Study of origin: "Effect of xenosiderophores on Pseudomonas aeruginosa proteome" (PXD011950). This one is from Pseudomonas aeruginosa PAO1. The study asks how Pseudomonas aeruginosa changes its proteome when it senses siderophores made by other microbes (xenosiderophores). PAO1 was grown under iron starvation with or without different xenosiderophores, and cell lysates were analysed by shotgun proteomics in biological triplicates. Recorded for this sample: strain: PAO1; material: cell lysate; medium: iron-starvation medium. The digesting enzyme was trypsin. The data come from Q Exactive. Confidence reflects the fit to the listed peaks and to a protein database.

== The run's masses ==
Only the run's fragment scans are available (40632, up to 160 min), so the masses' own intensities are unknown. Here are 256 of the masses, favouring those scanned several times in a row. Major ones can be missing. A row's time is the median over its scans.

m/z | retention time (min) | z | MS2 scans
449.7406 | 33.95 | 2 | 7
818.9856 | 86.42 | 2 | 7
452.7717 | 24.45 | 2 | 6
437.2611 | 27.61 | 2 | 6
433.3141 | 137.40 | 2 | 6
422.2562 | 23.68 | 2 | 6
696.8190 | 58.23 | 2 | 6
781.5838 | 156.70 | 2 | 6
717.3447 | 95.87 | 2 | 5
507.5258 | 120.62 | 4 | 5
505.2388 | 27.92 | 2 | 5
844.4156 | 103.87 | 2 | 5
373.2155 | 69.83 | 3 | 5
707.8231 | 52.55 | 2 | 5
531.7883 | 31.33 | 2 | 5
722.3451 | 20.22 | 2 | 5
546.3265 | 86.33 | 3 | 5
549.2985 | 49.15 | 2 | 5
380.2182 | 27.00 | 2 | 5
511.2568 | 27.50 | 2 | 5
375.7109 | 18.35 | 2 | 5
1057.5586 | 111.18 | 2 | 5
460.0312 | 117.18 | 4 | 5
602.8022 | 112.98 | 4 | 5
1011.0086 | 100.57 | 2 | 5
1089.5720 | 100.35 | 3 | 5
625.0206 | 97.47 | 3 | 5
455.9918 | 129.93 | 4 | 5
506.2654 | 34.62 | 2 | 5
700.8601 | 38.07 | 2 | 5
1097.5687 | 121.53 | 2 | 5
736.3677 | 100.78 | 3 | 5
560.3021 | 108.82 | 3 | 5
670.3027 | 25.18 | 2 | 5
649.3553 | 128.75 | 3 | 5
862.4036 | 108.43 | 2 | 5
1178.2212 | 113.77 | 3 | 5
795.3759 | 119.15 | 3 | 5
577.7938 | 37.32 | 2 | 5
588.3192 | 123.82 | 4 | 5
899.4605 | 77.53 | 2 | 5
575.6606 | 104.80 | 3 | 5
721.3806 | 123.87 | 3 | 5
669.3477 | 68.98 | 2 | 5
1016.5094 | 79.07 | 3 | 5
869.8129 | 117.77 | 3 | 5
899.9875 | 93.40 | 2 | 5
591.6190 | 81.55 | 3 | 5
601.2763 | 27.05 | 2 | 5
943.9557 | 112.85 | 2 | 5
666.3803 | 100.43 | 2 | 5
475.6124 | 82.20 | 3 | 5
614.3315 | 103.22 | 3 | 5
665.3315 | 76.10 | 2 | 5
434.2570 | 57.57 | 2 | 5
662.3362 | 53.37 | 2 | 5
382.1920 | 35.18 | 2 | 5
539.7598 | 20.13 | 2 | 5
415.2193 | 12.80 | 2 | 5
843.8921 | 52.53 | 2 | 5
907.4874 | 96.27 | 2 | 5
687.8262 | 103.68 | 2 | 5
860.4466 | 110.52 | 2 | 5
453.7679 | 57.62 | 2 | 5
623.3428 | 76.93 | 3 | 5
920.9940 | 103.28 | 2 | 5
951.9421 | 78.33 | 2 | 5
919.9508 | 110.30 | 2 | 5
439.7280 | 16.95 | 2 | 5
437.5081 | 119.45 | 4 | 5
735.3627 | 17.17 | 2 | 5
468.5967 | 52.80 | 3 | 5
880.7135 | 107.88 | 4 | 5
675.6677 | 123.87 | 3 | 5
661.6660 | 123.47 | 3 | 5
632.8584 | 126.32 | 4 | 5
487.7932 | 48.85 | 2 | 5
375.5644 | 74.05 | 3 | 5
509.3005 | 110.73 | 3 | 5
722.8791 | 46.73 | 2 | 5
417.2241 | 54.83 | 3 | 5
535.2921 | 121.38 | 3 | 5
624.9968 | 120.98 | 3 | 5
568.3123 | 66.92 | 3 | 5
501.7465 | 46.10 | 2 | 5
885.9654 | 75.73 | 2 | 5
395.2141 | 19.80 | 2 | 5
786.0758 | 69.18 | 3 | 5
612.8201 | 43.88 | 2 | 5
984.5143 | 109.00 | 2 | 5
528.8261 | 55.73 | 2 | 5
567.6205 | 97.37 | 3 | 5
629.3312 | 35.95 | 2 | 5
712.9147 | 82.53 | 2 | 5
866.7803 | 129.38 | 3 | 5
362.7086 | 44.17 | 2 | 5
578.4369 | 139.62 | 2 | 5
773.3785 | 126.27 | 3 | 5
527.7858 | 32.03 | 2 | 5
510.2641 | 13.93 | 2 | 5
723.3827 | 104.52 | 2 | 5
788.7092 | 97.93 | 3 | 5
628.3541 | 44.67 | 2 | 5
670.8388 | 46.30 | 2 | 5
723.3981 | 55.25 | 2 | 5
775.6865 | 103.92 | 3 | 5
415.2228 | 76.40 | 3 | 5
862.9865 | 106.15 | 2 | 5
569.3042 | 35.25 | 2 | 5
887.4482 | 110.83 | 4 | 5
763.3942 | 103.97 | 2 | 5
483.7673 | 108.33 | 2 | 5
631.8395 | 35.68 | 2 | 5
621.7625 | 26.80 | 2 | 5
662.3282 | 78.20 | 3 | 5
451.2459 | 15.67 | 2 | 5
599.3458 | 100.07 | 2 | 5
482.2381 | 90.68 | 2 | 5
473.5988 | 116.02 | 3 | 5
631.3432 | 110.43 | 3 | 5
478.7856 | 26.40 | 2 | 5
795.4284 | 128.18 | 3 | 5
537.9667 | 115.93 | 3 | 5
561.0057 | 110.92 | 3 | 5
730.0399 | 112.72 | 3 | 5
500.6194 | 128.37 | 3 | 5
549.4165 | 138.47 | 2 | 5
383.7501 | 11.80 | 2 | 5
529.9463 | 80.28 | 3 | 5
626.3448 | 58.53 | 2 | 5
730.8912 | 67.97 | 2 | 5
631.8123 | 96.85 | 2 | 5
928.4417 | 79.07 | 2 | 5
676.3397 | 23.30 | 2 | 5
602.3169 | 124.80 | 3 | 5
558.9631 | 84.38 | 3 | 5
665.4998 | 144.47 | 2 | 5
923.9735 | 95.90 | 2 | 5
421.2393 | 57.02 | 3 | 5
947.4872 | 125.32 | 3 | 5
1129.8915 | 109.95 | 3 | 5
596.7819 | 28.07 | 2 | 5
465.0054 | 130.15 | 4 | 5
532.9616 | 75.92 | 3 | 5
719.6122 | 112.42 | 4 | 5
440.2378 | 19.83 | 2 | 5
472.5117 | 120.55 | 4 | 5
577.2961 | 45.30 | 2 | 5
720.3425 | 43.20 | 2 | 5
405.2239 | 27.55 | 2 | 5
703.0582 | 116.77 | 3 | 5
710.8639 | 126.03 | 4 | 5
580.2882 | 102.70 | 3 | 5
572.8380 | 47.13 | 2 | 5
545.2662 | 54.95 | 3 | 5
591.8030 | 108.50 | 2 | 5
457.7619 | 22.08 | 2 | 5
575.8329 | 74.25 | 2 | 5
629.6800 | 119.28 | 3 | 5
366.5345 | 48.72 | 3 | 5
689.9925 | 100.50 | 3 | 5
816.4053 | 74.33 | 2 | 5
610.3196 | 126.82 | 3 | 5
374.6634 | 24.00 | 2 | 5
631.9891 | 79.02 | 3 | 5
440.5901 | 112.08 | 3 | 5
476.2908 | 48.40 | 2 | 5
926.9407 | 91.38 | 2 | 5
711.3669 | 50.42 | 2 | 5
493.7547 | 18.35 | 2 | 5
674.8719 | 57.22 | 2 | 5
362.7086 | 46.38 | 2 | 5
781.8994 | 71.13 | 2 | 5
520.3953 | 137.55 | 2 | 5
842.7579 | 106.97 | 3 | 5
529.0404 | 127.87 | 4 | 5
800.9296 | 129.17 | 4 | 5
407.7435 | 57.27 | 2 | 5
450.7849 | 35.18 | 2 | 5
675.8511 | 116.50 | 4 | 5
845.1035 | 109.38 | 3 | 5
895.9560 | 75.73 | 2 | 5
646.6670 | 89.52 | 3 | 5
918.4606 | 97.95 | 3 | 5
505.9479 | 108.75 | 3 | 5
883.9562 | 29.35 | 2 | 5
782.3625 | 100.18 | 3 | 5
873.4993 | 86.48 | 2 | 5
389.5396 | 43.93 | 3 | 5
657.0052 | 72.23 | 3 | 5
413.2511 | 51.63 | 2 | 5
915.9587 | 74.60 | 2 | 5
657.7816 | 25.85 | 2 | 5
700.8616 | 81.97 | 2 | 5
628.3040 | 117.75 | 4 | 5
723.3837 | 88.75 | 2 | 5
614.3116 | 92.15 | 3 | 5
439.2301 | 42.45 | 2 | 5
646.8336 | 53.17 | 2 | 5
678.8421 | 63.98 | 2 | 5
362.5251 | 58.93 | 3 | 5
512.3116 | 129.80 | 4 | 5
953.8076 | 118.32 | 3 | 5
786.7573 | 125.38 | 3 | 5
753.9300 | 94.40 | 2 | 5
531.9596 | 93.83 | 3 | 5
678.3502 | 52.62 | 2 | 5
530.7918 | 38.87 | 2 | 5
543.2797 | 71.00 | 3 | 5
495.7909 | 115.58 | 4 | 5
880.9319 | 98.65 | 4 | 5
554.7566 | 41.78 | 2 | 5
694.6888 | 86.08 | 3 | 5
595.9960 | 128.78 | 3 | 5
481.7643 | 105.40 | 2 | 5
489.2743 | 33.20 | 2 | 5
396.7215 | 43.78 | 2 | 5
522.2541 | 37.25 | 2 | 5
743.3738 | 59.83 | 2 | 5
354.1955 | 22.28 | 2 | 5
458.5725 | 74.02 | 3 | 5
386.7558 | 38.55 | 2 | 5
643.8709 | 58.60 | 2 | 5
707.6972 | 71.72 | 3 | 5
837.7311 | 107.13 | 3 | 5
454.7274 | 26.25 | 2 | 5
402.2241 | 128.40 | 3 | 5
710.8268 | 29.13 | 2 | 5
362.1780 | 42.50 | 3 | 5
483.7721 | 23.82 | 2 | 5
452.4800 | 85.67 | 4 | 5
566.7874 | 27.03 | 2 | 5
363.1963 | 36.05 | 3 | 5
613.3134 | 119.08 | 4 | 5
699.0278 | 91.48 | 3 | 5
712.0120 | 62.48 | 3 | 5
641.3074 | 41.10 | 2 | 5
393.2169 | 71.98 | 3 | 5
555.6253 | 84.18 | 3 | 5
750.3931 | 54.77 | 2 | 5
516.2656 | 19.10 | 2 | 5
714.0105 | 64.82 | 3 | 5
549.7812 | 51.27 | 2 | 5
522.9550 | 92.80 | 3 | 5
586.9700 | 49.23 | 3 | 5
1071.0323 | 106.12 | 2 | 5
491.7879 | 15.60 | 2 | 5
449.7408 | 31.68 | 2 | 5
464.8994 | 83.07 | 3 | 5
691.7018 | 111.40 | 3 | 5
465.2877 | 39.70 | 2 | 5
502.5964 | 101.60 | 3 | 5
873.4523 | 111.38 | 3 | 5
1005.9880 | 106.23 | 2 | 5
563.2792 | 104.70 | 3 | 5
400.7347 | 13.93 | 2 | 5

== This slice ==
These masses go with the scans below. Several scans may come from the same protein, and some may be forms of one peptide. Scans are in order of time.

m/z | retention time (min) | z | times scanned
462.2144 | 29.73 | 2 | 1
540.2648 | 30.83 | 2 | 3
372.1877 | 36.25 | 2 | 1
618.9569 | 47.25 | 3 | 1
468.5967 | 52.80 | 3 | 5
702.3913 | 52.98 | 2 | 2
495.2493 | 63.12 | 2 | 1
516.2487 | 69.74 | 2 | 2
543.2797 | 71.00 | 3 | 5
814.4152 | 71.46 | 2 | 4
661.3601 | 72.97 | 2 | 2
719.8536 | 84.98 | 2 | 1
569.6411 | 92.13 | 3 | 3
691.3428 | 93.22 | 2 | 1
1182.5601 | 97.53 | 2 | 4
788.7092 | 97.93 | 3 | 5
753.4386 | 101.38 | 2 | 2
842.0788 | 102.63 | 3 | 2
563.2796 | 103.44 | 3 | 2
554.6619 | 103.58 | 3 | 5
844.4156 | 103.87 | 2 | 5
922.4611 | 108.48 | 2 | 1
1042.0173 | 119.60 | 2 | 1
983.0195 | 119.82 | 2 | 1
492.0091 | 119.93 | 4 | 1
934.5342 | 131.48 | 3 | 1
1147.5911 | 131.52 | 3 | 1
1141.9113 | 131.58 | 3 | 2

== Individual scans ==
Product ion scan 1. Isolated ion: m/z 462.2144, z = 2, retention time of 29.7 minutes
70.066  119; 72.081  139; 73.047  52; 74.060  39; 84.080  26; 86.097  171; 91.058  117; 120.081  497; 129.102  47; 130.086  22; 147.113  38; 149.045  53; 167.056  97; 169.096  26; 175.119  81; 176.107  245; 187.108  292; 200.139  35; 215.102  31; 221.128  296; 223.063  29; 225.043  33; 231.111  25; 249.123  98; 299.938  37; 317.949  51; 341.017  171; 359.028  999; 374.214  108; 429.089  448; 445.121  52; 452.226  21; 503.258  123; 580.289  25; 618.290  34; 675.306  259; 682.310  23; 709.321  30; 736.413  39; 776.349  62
Fragment annotation: 175.12 -> y1+; 374.21 -> y4+; 503.26 -> y5+; 618.29 -> y6+; 675.31 -> y7+; 776.35 -> y8+; 249.12 -> b2+; 231.11 -> b2-H2O+; 221.13 -> a2+; 74.06 -> immonium T; 120.08 -> immonium F
Peptide: FTGDEGAAR
Est. probability: 99%
From: Phthiocerol/phthiodiolone dimycocerosyl transferase (PA3329, Q9HYR6)

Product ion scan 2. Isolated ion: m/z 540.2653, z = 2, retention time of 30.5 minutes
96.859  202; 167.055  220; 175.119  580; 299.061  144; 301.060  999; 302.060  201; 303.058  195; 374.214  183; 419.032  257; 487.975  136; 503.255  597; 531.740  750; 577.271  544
Compared with scan 1, the neutral mass is about 156.10 Da heavier. Shared peaks include that scan's y1+, y4+ and y5+.
Fragment annotation: 175.12 -> y1+; 374.21 -> y4+; 503.26 -> y5+; 577.27 -> b5+
Peptide: RFTGDEGAAR
Est. probability: 90%
From: Phthiocerol/phthiodiolone dimycocerosyl transferase (PA3329, Q9HYR6)

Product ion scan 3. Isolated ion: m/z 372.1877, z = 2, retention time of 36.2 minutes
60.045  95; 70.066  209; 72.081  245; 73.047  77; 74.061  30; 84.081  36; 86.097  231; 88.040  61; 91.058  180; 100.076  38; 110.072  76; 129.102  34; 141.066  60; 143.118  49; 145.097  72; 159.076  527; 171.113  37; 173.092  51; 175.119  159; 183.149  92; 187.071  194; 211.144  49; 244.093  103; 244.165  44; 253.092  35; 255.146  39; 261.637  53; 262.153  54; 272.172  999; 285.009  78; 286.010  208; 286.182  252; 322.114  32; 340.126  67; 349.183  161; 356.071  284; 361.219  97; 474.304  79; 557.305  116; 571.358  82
Fragment annotation: 175.12 -> y1+; 272.17 -> y2+; 557.31 -> y5+; 187.07 -> b2+; 244.09 -> b3+; 255.15 -> y2-NH3+; 88.04 -> a1+; 159.08 -> a2+; 143.12 -> int. GL-CO; 171.11 -> int. GL; 70.07 -> immonium P; 86.10 -> immonium L/I
Peptide: DAGLDPR
Est. probability: 98%
From: Phthiocerol/phthiodiolone dimycocerosyl transferase (PA3329, Q9HYR6)

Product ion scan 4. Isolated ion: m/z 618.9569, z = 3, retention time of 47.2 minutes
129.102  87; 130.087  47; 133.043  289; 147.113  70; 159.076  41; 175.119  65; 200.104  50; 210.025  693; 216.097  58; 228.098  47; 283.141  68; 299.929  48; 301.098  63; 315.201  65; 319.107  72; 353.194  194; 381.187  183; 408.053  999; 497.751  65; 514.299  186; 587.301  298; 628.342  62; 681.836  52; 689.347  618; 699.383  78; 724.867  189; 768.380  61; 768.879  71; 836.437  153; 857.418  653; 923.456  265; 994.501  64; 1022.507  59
Fragment annotation: none made
Peptide: unidentified
Several fragments fit a peptide of similar m/z: TGC[Carbamidomethyl]SAPANTASHANPIER, 3+, precursor 618.62. Ions: 159.08 -> b2+; 175.12 -> y1+; 319.11 -> b3+; 514.30 -> y4+; 628.34 -> y5+; 699.38 -> y6+; 836.44 -> y7+; 994.50 -> y9+

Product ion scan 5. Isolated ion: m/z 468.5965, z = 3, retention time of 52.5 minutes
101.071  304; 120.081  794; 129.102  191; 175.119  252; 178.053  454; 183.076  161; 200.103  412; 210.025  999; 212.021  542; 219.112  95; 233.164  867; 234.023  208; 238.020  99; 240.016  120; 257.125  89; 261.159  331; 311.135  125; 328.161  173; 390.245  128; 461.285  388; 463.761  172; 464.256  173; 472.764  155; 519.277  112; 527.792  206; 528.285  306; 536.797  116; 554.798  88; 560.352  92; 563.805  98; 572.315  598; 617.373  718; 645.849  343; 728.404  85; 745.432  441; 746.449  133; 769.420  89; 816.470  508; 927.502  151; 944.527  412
Fragment annotation: 175.12 -> y1+; 390.25 -> y3+; 461.29 -> y4+; 560.35 -> y5+; 617.37 -> y6+; 745.43 -> y7+; 816.47 -> y8+; 944.53 -> y9+; 472.76 -> y9++; 536.80 -> y10++; 572.32 -> y11++; 645.85 -> y12++; 261.16 -> b2+; 728.40 -> y7-NH3+; 927.50 -> y9-NH3+; 463.76 -> y9-H2O++; 464.26 -> y9-NH3++; 527.79 -> y10-H2O++; 528.29 -> y10-NH3++; 563.81 -> y11-NH3++; 233.16 -> a2+; 200.10 -> int. AQ; 219.11 -> int. FA; 257.13 -> int. QQ; 328.16 -> int. AQQ; 101.07 -> immonium Q; 120.08 -> immonium F
Peptide: IFAQQAQGVASKR
Est. probability: 99%
From: aminomethyltransferase (gcvT2, Q9I140)

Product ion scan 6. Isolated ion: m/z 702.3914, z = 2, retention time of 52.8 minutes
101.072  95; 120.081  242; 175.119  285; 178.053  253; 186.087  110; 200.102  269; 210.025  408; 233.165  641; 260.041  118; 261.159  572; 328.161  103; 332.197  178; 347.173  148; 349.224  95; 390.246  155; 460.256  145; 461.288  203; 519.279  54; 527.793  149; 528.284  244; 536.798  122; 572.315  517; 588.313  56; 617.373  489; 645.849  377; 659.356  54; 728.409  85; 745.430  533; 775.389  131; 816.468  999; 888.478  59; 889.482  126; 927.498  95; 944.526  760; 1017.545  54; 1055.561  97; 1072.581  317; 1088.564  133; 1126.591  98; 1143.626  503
The same neutral mass as scan 5, at another charge and at about the same time. Recurring here: scan 5's y3+, y6+, y7+, y8+, y9+, y10++, y11++ and y12++.
Fragment annotation: 175.12 -> y1+; 390.25 -> y3+; 617.37 -> y6+; 745.43 -> y7+; 816.47 -> y8+; 944.53 -> y9+; 1072.58 -> y10+; 536.80 -> y10++; 1143.63 -> y11+; 572.32 -> y11++; 645.85 -> y12++; 261.16 -> b2+; 332.20 -> b3+; 460.26 -> b4+; 588.31 -> b5+; 659.36 -> b6+; 728.41 -> y7-NH3+; 927.50 -> y9-NH3+; 1055.56 -> y10-NH3+; 527.79 -> y10-H2O++; 528.28 -> y10-NH3++; 1126.59 -> y11-NH3+; 233.17 -> a2+; 186.09 -> int. QG; 200.10 -> int. AQ; 328.16 -> int. AQQ; 347.17 -> int. FAQ; 101.07 -> immonium Q; 120.08 -> immonium F
Peptide: IFAQQAQGVASKR
Est. probability: 99%
From: aminomethyltransferase (gcvT2, Q9I140)

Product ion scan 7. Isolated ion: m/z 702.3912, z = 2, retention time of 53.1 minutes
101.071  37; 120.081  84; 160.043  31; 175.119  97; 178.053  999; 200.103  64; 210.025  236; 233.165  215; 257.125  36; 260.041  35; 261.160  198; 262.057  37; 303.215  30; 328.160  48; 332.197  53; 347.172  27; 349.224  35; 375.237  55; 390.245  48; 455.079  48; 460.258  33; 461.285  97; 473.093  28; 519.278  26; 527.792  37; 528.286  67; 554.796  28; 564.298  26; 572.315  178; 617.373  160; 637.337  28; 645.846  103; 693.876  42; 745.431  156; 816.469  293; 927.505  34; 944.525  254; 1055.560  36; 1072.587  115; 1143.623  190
The same neutral mass as scan 5, at another charge. Shared peaks include scan 5's y3+, y4+, y6+, y7+, y8+, y9+, y11++ and y12++.
Fragment annotation: 175.12 -> y1+; 303.22 -> y2+; 390.25 -> y3+; 461.29 -> y4+; 617.37 -> y6+; 745.43 -> y7+; 816.47 -> y8+; 944.53 -> y9+; 1072.59 -> y10+; 1143.62 -> y11+; 572.32 -> y11++; 645.85 -> y12++; 261.16 -> b2+; 332.20 -> b3+; 460.26 -> b4+; 927.51 -> y9-NH3+; 1055.56 -> y10-NH3+; 527.79 -> y10-H2O++; 528.29 -> y10-NH3++; 637.34 -> y12-NH3++; 233.17 -> a2+; 693.88 -> precursor-NH3++; 200.10 -> int. AQ; 257.13 -> int. QQ; 328.16 -> int. AQQ; 347.17 -> int. FAQ; 101.07 -> immonium Q; 120.08 -> immonium F
Peptide: IFAQQAQGVASKR
Est. probability: 99%
From: aminomethyltransferase (gcvT2, Q9I140)

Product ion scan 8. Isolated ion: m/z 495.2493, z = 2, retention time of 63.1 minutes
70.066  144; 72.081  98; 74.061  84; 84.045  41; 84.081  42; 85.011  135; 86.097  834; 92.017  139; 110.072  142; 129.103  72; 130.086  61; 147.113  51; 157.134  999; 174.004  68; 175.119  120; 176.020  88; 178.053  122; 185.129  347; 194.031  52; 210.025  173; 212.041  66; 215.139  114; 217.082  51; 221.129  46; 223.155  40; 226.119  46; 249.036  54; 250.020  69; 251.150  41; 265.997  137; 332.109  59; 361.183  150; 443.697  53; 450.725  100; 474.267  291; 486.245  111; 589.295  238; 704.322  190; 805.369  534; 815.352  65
Fragment annotation: 175.12 -> y1+; 361.18 -> y3+; 474.27 -> y4+; 589.30 -> y5+; 704.32 -> y6+; 805.37 -> y7+; 185.13 -> b2+; 450.73 -> y8-H2O++; 157.13 -> a2+; 486.25 -> precursor-H2O++; 215.14 -> int. LT; 217.08 -> int. TD; 332.11 -> int. TDD; 74.06 -> immonium T; 84.05 -> immonium E-H2O; 86.10 -> immonium L/I
Peptide: ALTDDLGER
Est. probability: 99%
From: Phthiocerol/phthiodiolone dimycocerosyl transferase (PA3329, Q9HYR6)

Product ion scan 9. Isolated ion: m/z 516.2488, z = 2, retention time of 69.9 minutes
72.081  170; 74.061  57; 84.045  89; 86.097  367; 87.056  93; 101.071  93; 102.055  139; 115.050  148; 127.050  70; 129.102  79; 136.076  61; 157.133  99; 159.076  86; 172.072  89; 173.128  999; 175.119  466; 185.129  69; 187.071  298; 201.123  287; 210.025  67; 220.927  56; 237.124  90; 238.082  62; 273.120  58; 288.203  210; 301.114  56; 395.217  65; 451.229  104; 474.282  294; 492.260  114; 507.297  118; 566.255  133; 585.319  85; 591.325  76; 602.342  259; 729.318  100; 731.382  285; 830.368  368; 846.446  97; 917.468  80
Fragment annotation: 175.12 -> y1+; 288.20 -> y2+; 474.28 -> y3+; 602.34 -> y4+; 731.38 -> y5+; 115.05 -> b2+; 172.07 -> b3+; 301.11 -> b4+; 585.32 -> y4-NH3+; 87.06 -> a2+; 273.12 -> a4+; 84.05 -> immonium E-H2O; 86.10 -> immonium L/I; 101.07 -> immonium Q; 102.06 -> immonium E
Peptide: GGGEEQWLR
Est. probability: 99%
From: Phthiocerol/phthiodiolone dimycocerosyl transferase (PA3329, Q9HYR6)

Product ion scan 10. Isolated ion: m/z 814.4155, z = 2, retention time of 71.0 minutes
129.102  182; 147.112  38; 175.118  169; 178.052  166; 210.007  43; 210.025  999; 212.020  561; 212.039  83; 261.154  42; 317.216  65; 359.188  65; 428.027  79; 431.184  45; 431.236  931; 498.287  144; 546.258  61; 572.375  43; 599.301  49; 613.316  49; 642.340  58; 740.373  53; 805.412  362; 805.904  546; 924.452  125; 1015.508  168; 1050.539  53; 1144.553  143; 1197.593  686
Fragment annotation: 175.12 -> y1+; 431.24 -> y4+; 546.26 -> y5+; 1015.51 -> y10+; 1144.55 -> y11+; 613.32 -> b5+; 1197.59 -> b11+; 599.30 -> b11++; 740.37 -> y14-NH3++; 805.41 -> precursor-H2O++; 805.90 -> precursor-NH3++
Peptide: MPVREGAEIVDAQGR
Est. probability: 90%
From: aminomethyltransferase (gcvT2, Q9I140)

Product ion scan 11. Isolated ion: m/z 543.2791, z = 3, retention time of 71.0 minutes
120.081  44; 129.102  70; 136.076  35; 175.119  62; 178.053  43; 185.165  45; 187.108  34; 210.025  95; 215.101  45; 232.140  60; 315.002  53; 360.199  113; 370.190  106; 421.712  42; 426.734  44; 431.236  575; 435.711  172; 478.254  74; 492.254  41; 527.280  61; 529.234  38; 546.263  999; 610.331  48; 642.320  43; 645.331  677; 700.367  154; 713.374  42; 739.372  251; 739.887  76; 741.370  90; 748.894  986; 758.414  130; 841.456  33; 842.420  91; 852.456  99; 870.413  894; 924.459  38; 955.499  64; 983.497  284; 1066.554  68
Same neutral mass as scan 10, at another charge and at about the same time. Recurring here: that scan's y1+, y4+ and y5+.
Fragment annotation: 175.12 -> y1+; 232.14 -> y2+; 360.20 -> y3+; 431.24 -> y4+; 546.26 -> y5+; 645.33 -> y6+; 758.41 -> y7+; 700.37 -> y13++; 748.89 -> y14++; 741.37 -> b7+; 870.41 -> b8+; 435.71 -> b8++; 983.50 -> b9+; 492.25 -> b9++; 529.23 -> y5-NH3+; 642.32 -> y12-NH3++; 739.89 -> y14-H2O++; 713.37 -> a7+; 842.42 -> a8+; 955.50 -> a9+; 187.11 -> int. VD-CO; 215.10 -> int. VD; 610.33 -> int. PVREGA
Peptide: MPVREGAEIVDAQGR
Est. probability: 99%
From: aminomethyltransferase (gcvT2, Q9I140)

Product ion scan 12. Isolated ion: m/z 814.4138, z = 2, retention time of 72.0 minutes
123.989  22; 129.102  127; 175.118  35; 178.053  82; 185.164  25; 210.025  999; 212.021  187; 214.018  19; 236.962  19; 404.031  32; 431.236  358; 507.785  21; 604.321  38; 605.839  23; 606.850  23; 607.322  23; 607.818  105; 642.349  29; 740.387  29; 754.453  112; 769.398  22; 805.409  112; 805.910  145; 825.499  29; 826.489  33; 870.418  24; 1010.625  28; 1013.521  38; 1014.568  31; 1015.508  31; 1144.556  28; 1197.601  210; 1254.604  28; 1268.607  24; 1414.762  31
The same neutral mass as scan 11, at another charge. Shared peaks include scan 11's b8+, y1+ and y4+.
Fragment annotation: 175.12 -> y1+; 431.24 -> y4+; 1015.51 -> y10+; 1144.56 -> y11+; 870.42 -> b8+; 1197.60 -> b11+; 1268.61 -> b12+; 740.39 -> y14-NH3++; 805.41 -> precursor-H2O++; 805.91 -> precursor-NH3++
Peptide: MPVREGAEIVDAQGR
Est. probability: 90%
From: aminomethyltransferase (gcvT2, Q9I140)

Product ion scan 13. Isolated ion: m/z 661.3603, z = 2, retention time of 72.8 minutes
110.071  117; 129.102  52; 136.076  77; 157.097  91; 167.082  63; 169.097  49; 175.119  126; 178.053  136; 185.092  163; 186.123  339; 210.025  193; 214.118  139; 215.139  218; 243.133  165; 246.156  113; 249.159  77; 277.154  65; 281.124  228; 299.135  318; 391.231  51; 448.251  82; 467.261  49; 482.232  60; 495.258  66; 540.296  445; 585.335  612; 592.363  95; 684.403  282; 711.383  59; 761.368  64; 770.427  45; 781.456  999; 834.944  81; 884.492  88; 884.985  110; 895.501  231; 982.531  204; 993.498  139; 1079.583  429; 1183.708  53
Fragment annotation: 175.12 -> y1+; 246.16 -> y2+; 585.34 -> y5+; 684.40 -> y6+; 781.46 -> y7+; 391.23 -> y7++; 895.50 -> y8+; 448.25 -> y8++; 982.53 -> y9+; 1079.58 -> y10+; 540.30 -> y10++; 243.13 -> b2+; 215.14 -> a2+; 157.10 -> int. PS-CO; 167.08 -> int. PS-H2O; 185.09 -> int. PS; 281.12 -> int. PSN-H2O; 299.14 -> int. PSN; 495.26 -> int. PSNPV
Peptide: IEPSNPVPLEAR
Est. probability: 99%
From: Phthiocerol/phthiodiolone dimycocerosyl transferase (PA3329, Q9HYR6)

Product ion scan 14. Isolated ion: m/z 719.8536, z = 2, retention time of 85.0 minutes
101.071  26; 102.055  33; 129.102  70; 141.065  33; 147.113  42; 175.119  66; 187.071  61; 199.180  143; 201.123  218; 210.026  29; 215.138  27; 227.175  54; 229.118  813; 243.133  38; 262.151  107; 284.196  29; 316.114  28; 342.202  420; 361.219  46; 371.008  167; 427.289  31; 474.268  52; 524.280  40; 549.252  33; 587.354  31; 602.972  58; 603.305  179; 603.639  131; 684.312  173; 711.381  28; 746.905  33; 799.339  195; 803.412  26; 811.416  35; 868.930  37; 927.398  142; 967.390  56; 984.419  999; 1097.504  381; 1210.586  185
Fragment annotation: 175.12 -> y1+; 262.15 -> y2+; 361.22 -> y3+; 524.28 -> y4+; 684.31 -> y5+; 799.34 -> y6+; 927.40 -> y7+; 984.42 -> y8+; 1097.50 -> y9+; 549.25 -> y9++; 1210.59 -> y10+; 229.12 -> b2+; 342.20 -> b3+; 967.39 -> y8-NH3+; 201.12 -> a2+; 199.18 -> int. LL-CO; 215.14 -> int. EL-CO; 227.18 -> int. LL; 243.13 -> int. EL; 284.20 -> int. LLG; 101.07 -> immonium Q; 102.06 -> immonium E
Peptide: VELLGQDC[Carbamidomethyl]YVSR
Est. probability: 99%
From: aminomethyltransferase (gcvT2, Q9I140)

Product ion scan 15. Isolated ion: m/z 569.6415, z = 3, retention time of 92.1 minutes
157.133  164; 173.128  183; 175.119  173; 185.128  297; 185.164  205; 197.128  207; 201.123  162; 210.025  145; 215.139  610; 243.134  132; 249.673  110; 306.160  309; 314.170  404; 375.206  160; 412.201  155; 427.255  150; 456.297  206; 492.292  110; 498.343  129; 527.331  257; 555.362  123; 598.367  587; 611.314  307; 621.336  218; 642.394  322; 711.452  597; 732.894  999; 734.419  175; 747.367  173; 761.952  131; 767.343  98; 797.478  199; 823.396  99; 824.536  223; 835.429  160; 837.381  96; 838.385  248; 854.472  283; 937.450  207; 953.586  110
Fragment annotation: 175.12 -> y1+; 498.34 -> y4+; 249.67 -> y4++; 555.36 -> y5+; 642.39 -> y6+; 854.47 -> y8+; 732.89 -> y13++; 243.13 -> b2+; 835.43 -> b7-H2O+; 215.14 -> a2+; 611.31 -> int. PERID
Peptide: ELPERIDPDSGPLIR
Est. probability: 90%
From: Phthiocerol/phthiodiolone dimycocerosyl transferase (PA3329, Q9HYR6)

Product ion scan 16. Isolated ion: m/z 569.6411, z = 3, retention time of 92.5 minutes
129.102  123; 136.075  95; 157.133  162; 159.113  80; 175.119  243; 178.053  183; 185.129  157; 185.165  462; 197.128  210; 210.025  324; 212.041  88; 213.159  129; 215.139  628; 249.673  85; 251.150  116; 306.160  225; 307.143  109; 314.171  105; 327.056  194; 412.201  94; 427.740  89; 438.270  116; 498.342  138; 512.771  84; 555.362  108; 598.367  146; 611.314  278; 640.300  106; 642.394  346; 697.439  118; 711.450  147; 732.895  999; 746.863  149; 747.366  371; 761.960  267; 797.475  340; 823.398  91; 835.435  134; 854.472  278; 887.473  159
Same precursor as scan 15 and at about the same time. The peaks in common include scan 15's y1+, y4+, y4++, y5+, y6+, y8+ and y13++.
Fragment annotation: 175.12 -> y1+; 498.34 -> y4+; 249.67 -> y4++; 555.36 -> y5+; 642.39 -> y6+; 854.47 -> y8+; 427.74 -> y8++; 732.90 -> y13++; 835.44 -> b7-H2O+; 215.14 -> a2+; 611.31 -> int. PERID
Peptide: ELPERIDPDSGPLIR
Est. probability: 90%
From: Phthiocerol/phthiodiolone dimycocerosyl transferase (PA3329, Q9HYR6)

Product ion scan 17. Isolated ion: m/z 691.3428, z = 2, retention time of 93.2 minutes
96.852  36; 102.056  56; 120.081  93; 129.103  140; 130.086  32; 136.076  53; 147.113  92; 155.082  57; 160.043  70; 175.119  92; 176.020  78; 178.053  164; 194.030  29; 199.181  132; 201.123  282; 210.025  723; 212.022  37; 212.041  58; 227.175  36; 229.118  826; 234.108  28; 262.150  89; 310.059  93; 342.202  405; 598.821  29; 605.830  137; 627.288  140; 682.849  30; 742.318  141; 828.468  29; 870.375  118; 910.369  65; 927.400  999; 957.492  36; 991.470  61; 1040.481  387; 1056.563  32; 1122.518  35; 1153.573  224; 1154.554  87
Compared with scan 14, the neutral mass is about 57.02 Da lighter. Recurring here: that scan's b2+, b3+, y1+ and y2+. Shifted by that mass: scan 14's y5+ to 627.29, y6+ to 742.32, y7+ to 870.38, y8+ to 927.40, y9+ to 1040.48.
Fragment annotation: 175.12 -> y1+; 262.15 -> y2+; 627.29 -> y5+; 742.32 -> y6+; 870.38 -> y7+; 927.40 -> y8+; 1040.48 -> y9+; 1153.57 -> y10+; 229.12 -> b2+; 342.20 -> b3+; 910.37 -> y8-NH3+; 201.12 -> a2+; 199.18 -> int. LL-CO; 227.18 -> int. LL; 102.06 -> immonium E; 136.08 -> immonium Y
Peptide: VELLGQDCYVSR
Est. probability: 99%
From: aminomethyltransferase (gcvT2, Q9I140)

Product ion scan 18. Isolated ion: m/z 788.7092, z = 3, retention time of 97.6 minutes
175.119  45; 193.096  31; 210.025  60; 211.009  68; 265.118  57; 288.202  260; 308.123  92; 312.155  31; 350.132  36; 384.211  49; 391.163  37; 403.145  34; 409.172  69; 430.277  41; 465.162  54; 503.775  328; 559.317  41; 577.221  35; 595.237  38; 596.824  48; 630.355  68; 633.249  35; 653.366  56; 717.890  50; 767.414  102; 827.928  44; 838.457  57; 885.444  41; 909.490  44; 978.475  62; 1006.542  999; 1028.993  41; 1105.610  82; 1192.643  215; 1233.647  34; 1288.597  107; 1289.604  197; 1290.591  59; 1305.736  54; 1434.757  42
Fragment annotation: 175.12 -> y1+; 430.28 -> y4+; 559.32 -> y5+; 630.36 -> y6+; 767.41 -> y7+; 384.21 -> y7++; 838.46 -> y8+; 909.49 -> y9+; 1006.54 -> y10+; 503.78 -> y10++; 1105.61 -> y11+; 1192.64 -> y12+; 596.82 -> y12++; 1305.74 -> y13+; 653.37 -> y13++; 1434.76 -> y14+; 717.89 -> y14++; 827.93 -> y16++; 885.44 -> y17++; 978.48 -> y19++; 1028.99 -> y20++; 308.12 -> b3+; 409.17 -> b4+; 595.24 -> b6+; 391.16 -> b4-H2O+; 577.22 -> b6-H2O+; 265.12 -> int. YT; 350.13 -> int. GYE; 403.15 -> int. TGED; 465.16 -> int. EDGY
Peptide: SGYTGEDGYEISVPAAHAEALAR
Est. probability: 99%
From: aminomethyltransferase (gcvT2, Q9I140)

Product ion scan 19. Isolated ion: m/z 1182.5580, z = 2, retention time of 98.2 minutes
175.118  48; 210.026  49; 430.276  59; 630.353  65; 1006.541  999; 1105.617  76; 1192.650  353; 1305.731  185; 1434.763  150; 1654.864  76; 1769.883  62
Same neutral mass as scan 18, at another charge. Shared peaks include scan 18's y1+, y4+, y6+, y10+, y11+, y12+, y13+ and y14+.
Fragment annotation: 175.12 -> y1+; 430.28 -> y4+; 630.35 -> y6+; 1006.54 -> y10+; 1105.62 -> y11+; 1192.65 -> y12+; 1305.73 -> y13+; 1434.76 -> y14+; 1654.86 -> y16+; 1769.88 -> y17+
Peptide: SGYTGEDGYEISVPAAHAEALAR
Est. probability: 90%
From: aminomethyltransferase (gcvT2, Q9I140)

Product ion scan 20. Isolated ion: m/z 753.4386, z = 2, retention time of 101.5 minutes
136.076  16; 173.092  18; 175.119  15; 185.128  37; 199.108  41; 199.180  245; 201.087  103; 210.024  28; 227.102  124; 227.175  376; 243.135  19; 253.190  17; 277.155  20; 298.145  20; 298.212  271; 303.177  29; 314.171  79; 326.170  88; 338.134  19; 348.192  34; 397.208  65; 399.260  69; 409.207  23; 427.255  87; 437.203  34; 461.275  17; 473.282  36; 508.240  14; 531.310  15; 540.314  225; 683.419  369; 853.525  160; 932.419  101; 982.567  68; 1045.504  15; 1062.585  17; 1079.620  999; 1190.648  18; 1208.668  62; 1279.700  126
Fragment annotation: 175.12 -> y1+; 303.18 -> y3+; 473.28 -> y5+; 683.42 -> y7+; 853.53 -> y9+; 982.57 -> y10+; 1079.62 -> y11+; 540.31 -> y11++; 1208.67 -> y12+; 1279.70 -> y13+; 227.18 -> b2+; 298.21 -> b3+; 427.26 -> b4+; 1062.59 -> y11-NH3+; 531.31 -> y11-H2O++; 1190.65 -> y12-H2O+; 199.18 -> a2+; 399.26 -> a4+; 173.09 -> int. AE-CO; 185.13 -> int. LA; 199.11 -> int. EP-CO; 201.09 -> int. AE; 227.10 -> int. EP; 314.17 -> int. LAE; 326.17 -> int. PEV; 397.21 -> int. PEVA
Peptide: LLAEPEVAPIGLGAR
Est. probability: 99%
From: aminomethyltransferase (gcvT2, Q9I140)
Probable second peptide in the scan: YLALLPYTDSHGR, 2+, precursor 753.39. Ions: 277.16 -> b2+; 348.19 -> b3+; 461.28 -> b4+; 932.42 -> y8+; 1045.50 -> y9+

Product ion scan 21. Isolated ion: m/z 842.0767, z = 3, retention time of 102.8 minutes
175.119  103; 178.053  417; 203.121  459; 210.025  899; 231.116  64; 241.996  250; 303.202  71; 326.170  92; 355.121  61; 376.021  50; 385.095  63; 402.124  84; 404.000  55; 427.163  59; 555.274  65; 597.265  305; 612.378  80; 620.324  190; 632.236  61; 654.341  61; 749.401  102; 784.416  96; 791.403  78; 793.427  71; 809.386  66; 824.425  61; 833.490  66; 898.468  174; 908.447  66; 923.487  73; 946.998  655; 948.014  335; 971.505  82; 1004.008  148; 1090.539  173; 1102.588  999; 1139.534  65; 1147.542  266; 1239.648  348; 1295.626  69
Fragment annotation: 175.12 -> y1+; 612.38 -> y5+; 1102.59 -> y9+; 1239.65 -> y10+; 620.32 -> y10++; 784.42 -> y14++; 898.47 -> y16++; 947.00 -> y17++; 1004.01 -> y18++; 1147.54 -> y21++; 231.12 -> b2+; 632.24 -> b6+; 203.12 -> a2+; 326.17 -> int. PLD; 402.12 -> int. N[Deamidated]GDN; 555.27 -> int. PLDASA
Peptide: VMN[Deamidated]GDNPLDASAVHPETYPLVQR
Est. probability: 65%
Close rivals: VMNGDN[Deamidated]PLDASAVHPETYPLVQR 20%
Positional isomers that this scan does not fully resolve.
From: S1 motif domain-containing protein (PA5201, Q9HTY8)

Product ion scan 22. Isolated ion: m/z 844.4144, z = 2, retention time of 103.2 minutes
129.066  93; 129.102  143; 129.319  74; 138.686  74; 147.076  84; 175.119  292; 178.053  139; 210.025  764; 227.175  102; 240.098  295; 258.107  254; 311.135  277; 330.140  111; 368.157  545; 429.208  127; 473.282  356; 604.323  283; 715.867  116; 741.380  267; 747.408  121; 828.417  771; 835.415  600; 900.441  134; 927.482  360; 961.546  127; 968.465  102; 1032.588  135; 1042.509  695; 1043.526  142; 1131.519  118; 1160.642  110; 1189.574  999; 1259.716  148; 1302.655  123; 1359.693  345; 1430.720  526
Fragment annotation: 175.12 -> y1+; 473.28 -> y4+; 604.32 -> y5+; 741.38 -> y6+; 828.42 -> y7+; 927.48 -> y8+; 1042.51 -> y9+; 1189.57 -> y10+; 1302.66 -> y11+; 1359.69 -> y12+; 1430.72 -> y13+; 715.87 -> y13++; 258.11 -> b2+; 240.10 -> b2-H2O+; 311.14 -> b3-H2O+; 368.16 -> b4-H2O+; 835.42 -> precursor-H2O++; 129.07 -> int. AG
Peptide: EQAGLFDVSHMGQIR
Est. probability: 99%
From: aminomethyltransferase (gcvT2, Q9I140)

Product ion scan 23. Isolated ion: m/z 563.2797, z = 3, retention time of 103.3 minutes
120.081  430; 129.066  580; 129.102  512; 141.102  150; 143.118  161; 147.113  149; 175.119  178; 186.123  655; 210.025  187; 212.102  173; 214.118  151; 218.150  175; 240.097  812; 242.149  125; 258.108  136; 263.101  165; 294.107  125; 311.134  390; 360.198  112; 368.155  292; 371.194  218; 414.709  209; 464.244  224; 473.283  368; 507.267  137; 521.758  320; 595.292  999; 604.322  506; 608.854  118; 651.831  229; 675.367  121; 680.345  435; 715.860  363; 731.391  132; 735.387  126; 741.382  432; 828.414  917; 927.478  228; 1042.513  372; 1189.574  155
The same neutral mass as scan 22, in a different charge state and at about the same time. Shared peaks include scan 22's y4+, y5+, y6+, y7+, y8+, y9+, y10+ and y13++.
Fragment annotation: 175.12 -> y1+; 473.28 -> y4+; 604.32 -> y5+; 741.38 -> y6+; 371.19 -> y6++; 828.41 -> y7+; 414.71 -> y7++; 927.48 -> y8+; 464.24 -> y8++; 1042.51 -> y9+; 521.76 -> y9++; 1189.57 -> y10+; 595.29 -> y10++; 651.83 -> y11++; 680.35 -> y12++; 715.86 -> y13++; 258.11 -> b2+; 240.10 -> b2-H2O+; 311.13 -> b3-H2O+; 368.16 -> b4-H2O+; 129.07 -> int. AG; 242.15 -> int. QI; 263.10 -> int. FD; 120.08 -> immonium F
Peptide: EQAGLFDVSHMGQIR
Est. probability: 99%
From: aminomethyltransferase (gcvT2, Q9I140)

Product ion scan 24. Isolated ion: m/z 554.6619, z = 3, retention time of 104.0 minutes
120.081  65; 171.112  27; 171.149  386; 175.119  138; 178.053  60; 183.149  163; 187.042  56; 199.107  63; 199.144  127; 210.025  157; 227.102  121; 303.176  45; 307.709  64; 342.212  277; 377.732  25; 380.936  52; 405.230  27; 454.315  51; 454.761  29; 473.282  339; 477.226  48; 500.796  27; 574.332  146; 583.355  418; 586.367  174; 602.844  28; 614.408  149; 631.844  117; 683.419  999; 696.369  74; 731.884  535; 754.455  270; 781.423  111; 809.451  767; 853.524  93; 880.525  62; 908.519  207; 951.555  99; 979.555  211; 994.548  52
Against scan 20, the neutral mass is about 156.10 Da heavier. Shared peaks include that scan's y1+, y3+, y5+, y7+ and y9+. Shifted by that mass: scan 20's b3+ to 454.32 (b4+ here), b4+ to 583.36 (b5+ here).
Fragment annotation: 175.12 -> y1+; 303.18 -> y3+; 473.28 -> y5+; 586.37 -> y6+; 683.42 -> y7+; 342.21 -> y7++; 754.46 -> y8+; 377.73 -> y8++; 853.52 -> y9+; 454.32 -> b4+; 583.36 -> b5+; 809.45 -> b7+; 405.23 -> b7++; 908.52 -> b8+; 454.76 -> b8++; 979.56 -> b9+; 631.84 -> y13-NH3++; 880.53 -> a8+; 951.56 -> a9+; 171.11 -> int. VA; 199.11 -> int. EP-CO; 227.10 -> int. EP
Peptide: RLLAEPEVAPIGLGAR
Est. probability: 99%
From: aminomethyltransferase (gcvT2, Q9I140)

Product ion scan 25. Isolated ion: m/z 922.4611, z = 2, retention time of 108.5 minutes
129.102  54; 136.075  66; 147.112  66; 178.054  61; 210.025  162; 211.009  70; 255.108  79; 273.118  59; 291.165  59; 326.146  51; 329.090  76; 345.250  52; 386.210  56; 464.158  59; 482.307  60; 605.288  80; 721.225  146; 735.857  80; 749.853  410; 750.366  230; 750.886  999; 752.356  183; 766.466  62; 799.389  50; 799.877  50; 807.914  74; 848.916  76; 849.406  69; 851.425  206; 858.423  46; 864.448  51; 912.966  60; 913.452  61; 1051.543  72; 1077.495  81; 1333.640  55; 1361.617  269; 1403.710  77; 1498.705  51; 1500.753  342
Fragment annotation: 147.11 -> y1+; 1403.71 -> y14+; 1500.75 -> y15+; 750.89 -> y15++; 273.12 -> b3+; 129.10 -> y1-H2O+; 255.11 -> b3-H2O+; 326.15 -> b4-H2O+; 913.45 -> precursor-H2O++
Peptide: GQSAPPANNAMAALFANAK
Est. probability: 60%
From: S1 motif domain-containing protein (PA5201, Q9HTY8), if the peptide is right

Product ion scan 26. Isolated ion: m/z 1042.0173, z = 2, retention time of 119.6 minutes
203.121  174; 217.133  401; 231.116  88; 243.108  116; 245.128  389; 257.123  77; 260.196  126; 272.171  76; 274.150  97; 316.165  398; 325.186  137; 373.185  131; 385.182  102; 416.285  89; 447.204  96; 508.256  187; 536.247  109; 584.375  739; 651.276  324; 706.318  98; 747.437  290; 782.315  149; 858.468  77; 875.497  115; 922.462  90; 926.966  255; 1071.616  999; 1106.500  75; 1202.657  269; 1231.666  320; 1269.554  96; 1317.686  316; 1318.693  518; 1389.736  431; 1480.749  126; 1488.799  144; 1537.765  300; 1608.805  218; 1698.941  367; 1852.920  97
Fragment annotation: 260.20 -> y2+; 416.29 -> y4+; 584.38 -> y6+; 747.44 -> y7+; 875.50 -> y8+; 1071.62 -> y10+; 1202.66 -> y11+; 1317.69 -> y12+; 1480.75 -> y13+; 1537.77 -> y14+; 1608.81 -> y15+; 1852.92 -> y17+; 926.97 -> y17++; 231.12 -> b2+; 858.47 -> y8-NH3+; 203.12 -> a2+; 217.13 -> int. PF-CO; 245.13 -> int. PF; 316.17 -> int. PFA; 325.19 -> int. PVQ; 373.19 -> int. PFAG; 536.25 -> int. PFAGY; 651.28 -> int. PFAGYD
Peptide: MVPFAGYDMPVQYPAGVLK
Est. probability: 90%
From: aminomethyltransferase (gcvT2, Q9I140)
Probable second peptide in the scan: AANQPLVASPLVFASEAEIR, 2+, precursor 1042.06. Ions: 257.12 -> b3+; 385.18 -> b4+; 922.46 -> y8+; 1231.67 -> y11+; 1318.69 -> y12+; 1389.74 -> y13+; 1488.80 -> y14+; 1698.94 -> y16+

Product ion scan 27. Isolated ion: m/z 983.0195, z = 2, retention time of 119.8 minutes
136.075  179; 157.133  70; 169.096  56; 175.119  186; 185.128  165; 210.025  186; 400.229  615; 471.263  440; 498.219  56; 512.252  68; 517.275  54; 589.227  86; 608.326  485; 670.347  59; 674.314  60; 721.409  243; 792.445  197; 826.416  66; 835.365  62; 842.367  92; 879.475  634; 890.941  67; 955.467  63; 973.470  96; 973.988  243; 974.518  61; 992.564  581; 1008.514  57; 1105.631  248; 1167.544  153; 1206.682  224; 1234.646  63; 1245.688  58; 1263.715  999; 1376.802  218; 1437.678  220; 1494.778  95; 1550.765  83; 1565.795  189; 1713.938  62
Fragment annotation: 175.12 -> y1+; 400.23 -> y3+; 471.26 -> y4+; 608.33 -> y5+; 721.41 -> y6+; 792.45 -> y7+; 879.48 -> y8+; 992.56 -> y9+; 1105.63 -> y10+; 1206.68 -> y11+; 1263.72 -> y12+; 1376.80 -> y13+; 890.94 -> y16++; 185.13 -> b2+; 589.23 -> b5+; 973.47 -> b9+; 1494.78 -> b14+; 1565.80 -> b15+; 1245.69 -> y12-H2O+; 842.37 -> b8-H2O+; 955.47 -> b9-H2O+; 157.13 -> a2+; 169.10 -> int. AP
Peptide: LAEDC[Carbamidomethyl]LGTLLSAIHAPQR
Est. probability: 99%
From: Phthiocerol/phthiodiolone dimycocerosyl transferase (PA3329, Q9HYR6)

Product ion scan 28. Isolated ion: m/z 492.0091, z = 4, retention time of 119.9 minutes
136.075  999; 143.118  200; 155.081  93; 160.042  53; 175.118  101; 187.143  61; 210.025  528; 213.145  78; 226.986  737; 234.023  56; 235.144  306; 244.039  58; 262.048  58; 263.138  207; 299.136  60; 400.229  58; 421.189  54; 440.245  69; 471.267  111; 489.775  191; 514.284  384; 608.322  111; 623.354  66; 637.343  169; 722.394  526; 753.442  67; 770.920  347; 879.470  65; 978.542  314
The same neutral mass as scan 27, at another charge and at about the same time. The peaks in common include scan 27's y1+, y3+, y4+, y5+ and y8+.
Fragment annotation: 175.12 -> y1+; 400.23 -> y3+; 471.27 -> y4+; 608.32 -> y5+; 879.47 -> y8+; 440.25 -> y8++; 623.35 -> y12-H2O++
Peptide: LAEDC[Carbamidomethyl]LGTLLSAIHAPQR
Est. probability: 90%
From: Phthiocerol/phthiodiolone dimycocerosyl transferase (PA3329, Q9HYR6)

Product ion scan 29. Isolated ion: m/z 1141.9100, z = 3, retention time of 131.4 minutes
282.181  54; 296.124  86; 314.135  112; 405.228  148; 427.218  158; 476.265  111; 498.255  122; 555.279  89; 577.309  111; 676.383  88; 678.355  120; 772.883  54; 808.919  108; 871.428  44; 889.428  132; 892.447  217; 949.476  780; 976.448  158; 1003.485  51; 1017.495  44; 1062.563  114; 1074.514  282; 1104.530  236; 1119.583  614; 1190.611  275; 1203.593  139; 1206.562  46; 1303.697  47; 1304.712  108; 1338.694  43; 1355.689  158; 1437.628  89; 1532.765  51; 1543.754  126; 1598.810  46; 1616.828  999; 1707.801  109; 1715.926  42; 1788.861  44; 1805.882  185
Fragment annotation: 405.23 -> y3+; 476.27 -> y4+; 577.31 -> y5+; 676.38 -> y6+; 892.45 -> y8+; 949.48 -> y9+; 1062.56 -> y10+; 1119.58 -> y11+; 1190.61 -> y12+; 1303.70 -> y13+; 1616.83 -> y16+; 808.92 -> y16++; 889.43 -> b10+; 1003.49 -> b11+; 1074.51 -> b12+; 1355.69 -> b15+; 1543.75 -> b17+; 1805.88 -> b19+; 1598.81 -> y16-H2O+; 871.43 -> b10-H2O+; 1788.86 -> b19-NH3+; 282.18 -> int. APL; 296.12 -> int. PSE-H2O; 314.14 -> int. PSE; 427.22 -> int. PSEL; 498.26 -> int. PSELA; 555.28 -> int. PSELAG
Peptide: VSSGGFGPSLNAPLAMGYVPSELAGLGSEVTAMVR via the M+2 peak
Est. probability: 99%
From: aminomethyltransferase (gcvT2, Q9I140)

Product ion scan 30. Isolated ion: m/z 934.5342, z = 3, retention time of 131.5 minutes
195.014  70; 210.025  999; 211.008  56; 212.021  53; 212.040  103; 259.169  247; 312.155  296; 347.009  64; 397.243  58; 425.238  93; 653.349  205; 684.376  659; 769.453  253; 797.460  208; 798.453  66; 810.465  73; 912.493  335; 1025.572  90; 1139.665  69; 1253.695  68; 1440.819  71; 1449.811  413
Fragment annotation: 684.38 -> y6+; 797.46 -> y7+; 912.49 -> y8+; 1025.57 -> y9+; 1253.70 -> y11+; 1449.81 -> y13+; 810.47 -> b9+; 312.16 -> int. PVD; 397.24 -> int. SLVP; 425.24 -> int. PVDI; 653.35 -> int. PVDILD
Peptide: LVGADVALALESLVPVDILDLPVGQQR via the M+1 peak
Est. probability: 90%
From: aminomethyltransferase (gcvT2, Q9I140)

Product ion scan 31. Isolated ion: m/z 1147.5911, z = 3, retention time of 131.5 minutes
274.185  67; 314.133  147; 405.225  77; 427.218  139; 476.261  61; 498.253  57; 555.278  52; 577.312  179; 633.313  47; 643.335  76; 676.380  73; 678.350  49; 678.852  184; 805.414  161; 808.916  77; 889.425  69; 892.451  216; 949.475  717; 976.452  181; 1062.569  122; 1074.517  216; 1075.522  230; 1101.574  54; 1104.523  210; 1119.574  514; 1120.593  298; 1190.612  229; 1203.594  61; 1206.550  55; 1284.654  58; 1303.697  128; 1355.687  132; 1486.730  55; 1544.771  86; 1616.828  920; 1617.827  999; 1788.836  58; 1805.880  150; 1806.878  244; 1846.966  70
Fragment annotation: 274.19 -> y2+; 405.23 -> y3+; 476.26 -> y4+; 577.31 -> y5+; 676.38 -> y6+; 805.41 -> y7+; 892.45 -> y8+; 949.48 -> y9+; 1062.57 -> y10+; 1119.57 -> y11+; 1190.61 -> y12+; 1303.70 -> y13+; 1616.83 -> y16+; 808.92 -> y16++; 889.43 -> b10+; 1074.52 -> b12+; 1284.65 -> b14+; 1355.69 -> b15+; 1101.57 -> y11-H2O+; 314.13 -> int. PSE; 427.22 -> int. PSEL; 498.25 -> int. PSELA; 555.28 -> int. PSELAG; 1075.52 -> b12+ isotope; 1617.83 -> y16+ isotope
Peptide: VSSGGFGPSLNAPLAM[Oxidation]GYVPSELAGLGSEVTAMVR via the M+3 peak
Est. probability: 90%
From: aminomethyltransferase (gcvT2, Q9I140)

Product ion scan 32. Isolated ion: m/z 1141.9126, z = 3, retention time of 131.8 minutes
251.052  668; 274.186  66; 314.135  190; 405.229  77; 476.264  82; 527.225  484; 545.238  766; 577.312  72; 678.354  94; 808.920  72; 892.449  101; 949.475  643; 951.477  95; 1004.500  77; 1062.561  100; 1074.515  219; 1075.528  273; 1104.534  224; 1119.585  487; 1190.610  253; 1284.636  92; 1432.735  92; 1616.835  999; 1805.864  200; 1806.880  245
Fragment annotation: 274.19 -> y2+; 405.23 -> y3+; 476.26 -> y4+; 577.31 -> y5+; 892.45 -> y8+; 949.48 -> y9+; 1062.56 -> y10+; 1119.59 -> y11+; 1190.61 -> y12+; 1432.74 -> y14+; 1616.84 -> y16+; 808.92 -> y16++; 1074.52 -> b12+; 1284.64 -> b14+; 1805.86 -> b19+; 314.14 -> int. PSE; 1075.53 -> b12+ isotope; 1806.88 -> b19+ isotope
Peptide: VSSGGFGPSLNAPLAMGYVPSELAGLGSEVTAMVR via the M+2 peak
Est. probability: 90%
From: aminomethyltransferase (gcvT2, Q9I140)

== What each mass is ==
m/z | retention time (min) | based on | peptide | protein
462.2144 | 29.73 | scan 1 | FTGDEGAAR | Phthiocerol/phthiodiolone dimycocerosyl transferase (Q9HYR6)
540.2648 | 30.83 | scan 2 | RFTGDEGAAR | Phthiocerol/phthiodiolone dimycocerosyl transferase (Q9HYR6)
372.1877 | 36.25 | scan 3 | DAGLDPR | Phthiocerol/phthiodiolone dimycocerosyl transferase (Q9HYR6)
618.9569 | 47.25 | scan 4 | unknown | -
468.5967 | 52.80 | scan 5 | IFAQQAQGVASKR | gcvT2
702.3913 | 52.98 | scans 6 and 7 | IFAQQAQGVASKR | gcvT2
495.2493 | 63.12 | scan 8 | ALTDDLGER | Phthiocerol/phthiodiolone dimycocerosyl transferase (Q9HYR6)
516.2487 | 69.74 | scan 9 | GGGEEQWLR | Phthiocerol/phthiodiolone dimycocerosyl transferase (Q9HYR6)
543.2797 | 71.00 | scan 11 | MPVREGAEIVDAQGR | gcvT2
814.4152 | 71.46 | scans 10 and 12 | MPVREGAEIVDAQGR | gcvT2
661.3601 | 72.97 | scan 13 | IEPSNPVPLEAR | Phthiocerol/phthiodiolone dimycocerosyl transferase (Q9HYR6)
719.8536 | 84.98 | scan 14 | VELLGQDC[Carbamidomethyl]YVSR | gcvT2
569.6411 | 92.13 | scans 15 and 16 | ELPERIDPDSGPLIR | Phthiocerol/phthiodiolone dimycocerosyl transferase (Q9HYR6)
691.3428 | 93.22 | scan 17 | VELLGQDCYVSR | gcvT2
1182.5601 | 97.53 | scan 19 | SGYTGEDGYEISVPAAHAEALAR | gcvT2
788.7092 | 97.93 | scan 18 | SGYTGEDGYEISVPAAHAEALAR | gcvT2
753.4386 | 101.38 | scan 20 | LLAEPEVAPIGLGAR | gcvT2
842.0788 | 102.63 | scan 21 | VMN[Deamidated]GDNPLDASAVHPETYPLVQR (site uncertain) | S1 motif domain-containing protein (Q9HTY8)
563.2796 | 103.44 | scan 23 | EQAGLFDVSHMGQIR | gcvT2
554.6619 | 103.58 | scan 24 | RLLAEPEVAPIGLGAR | gcvT2
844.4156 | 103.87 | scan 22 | EQAGLFDVSHMGQIR | gcvT2
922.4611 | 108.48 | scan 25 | GQSAPPANNAMAALFANAK (uncertain) | S1 motif domain-containing protein (Q9HTY8), if the peptide is right
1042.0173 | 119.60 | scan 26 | MVPFAGYDMPVQYPAGVLK | gcvT2
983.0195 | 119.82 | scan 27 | LAEDC[Carbamidomethyl]LGTLLSAIHAPQR | Phthiocerol/phthiodiolone dimycocerosyl transferase (Q9HYR6)
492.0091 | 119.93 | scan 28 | LAEDC[Carbamidomethyl]LGTLLSAIHAPQR | Phthiocerol/phthiodiolone dimycocerosyl transferase (Q9HYR6)
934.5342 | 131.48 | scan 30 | LVGADVALALESLVPVDILDLPVGQQR via the M+1 peak | gcvT2
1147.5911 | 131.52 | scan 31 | VSSGGFGPSLNAPLAM[Oxidation]GYVPSELAGLGSEVTAMVR via the M+3 peak | gcvT2
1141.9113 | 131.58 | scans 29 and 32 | VSSGGFGPSLNAPLAMGYVPSELAGLGSEVTAMVR via the M+2 peak | gcvT2

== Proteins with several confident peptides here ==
- Scans 1, 2, 3, 8, 9, 13, 15, 16, 27 and 28: 8 peptides of Phthiocerol/phthiodiolone dimycocerosyl transferase (PA3329, Q9HYR6). These scans cover residues 63-69, 84-92, 98-112, 173-182, 202-213, 308-316 and 419-436 of its 442 residues.
- Scans 5, 6, 7, 10, 11, 12, 14, 17, 18, 19, 20, 22, 23, 24, 26, 29, 30, 31 and 32: 10 peptides of aminomethyltransferase (gcvT2, Q9I140). These scans cover residues 22-40, 47-88, 177-227, 278-290, 299-313 and 318-352 of its 373 residues.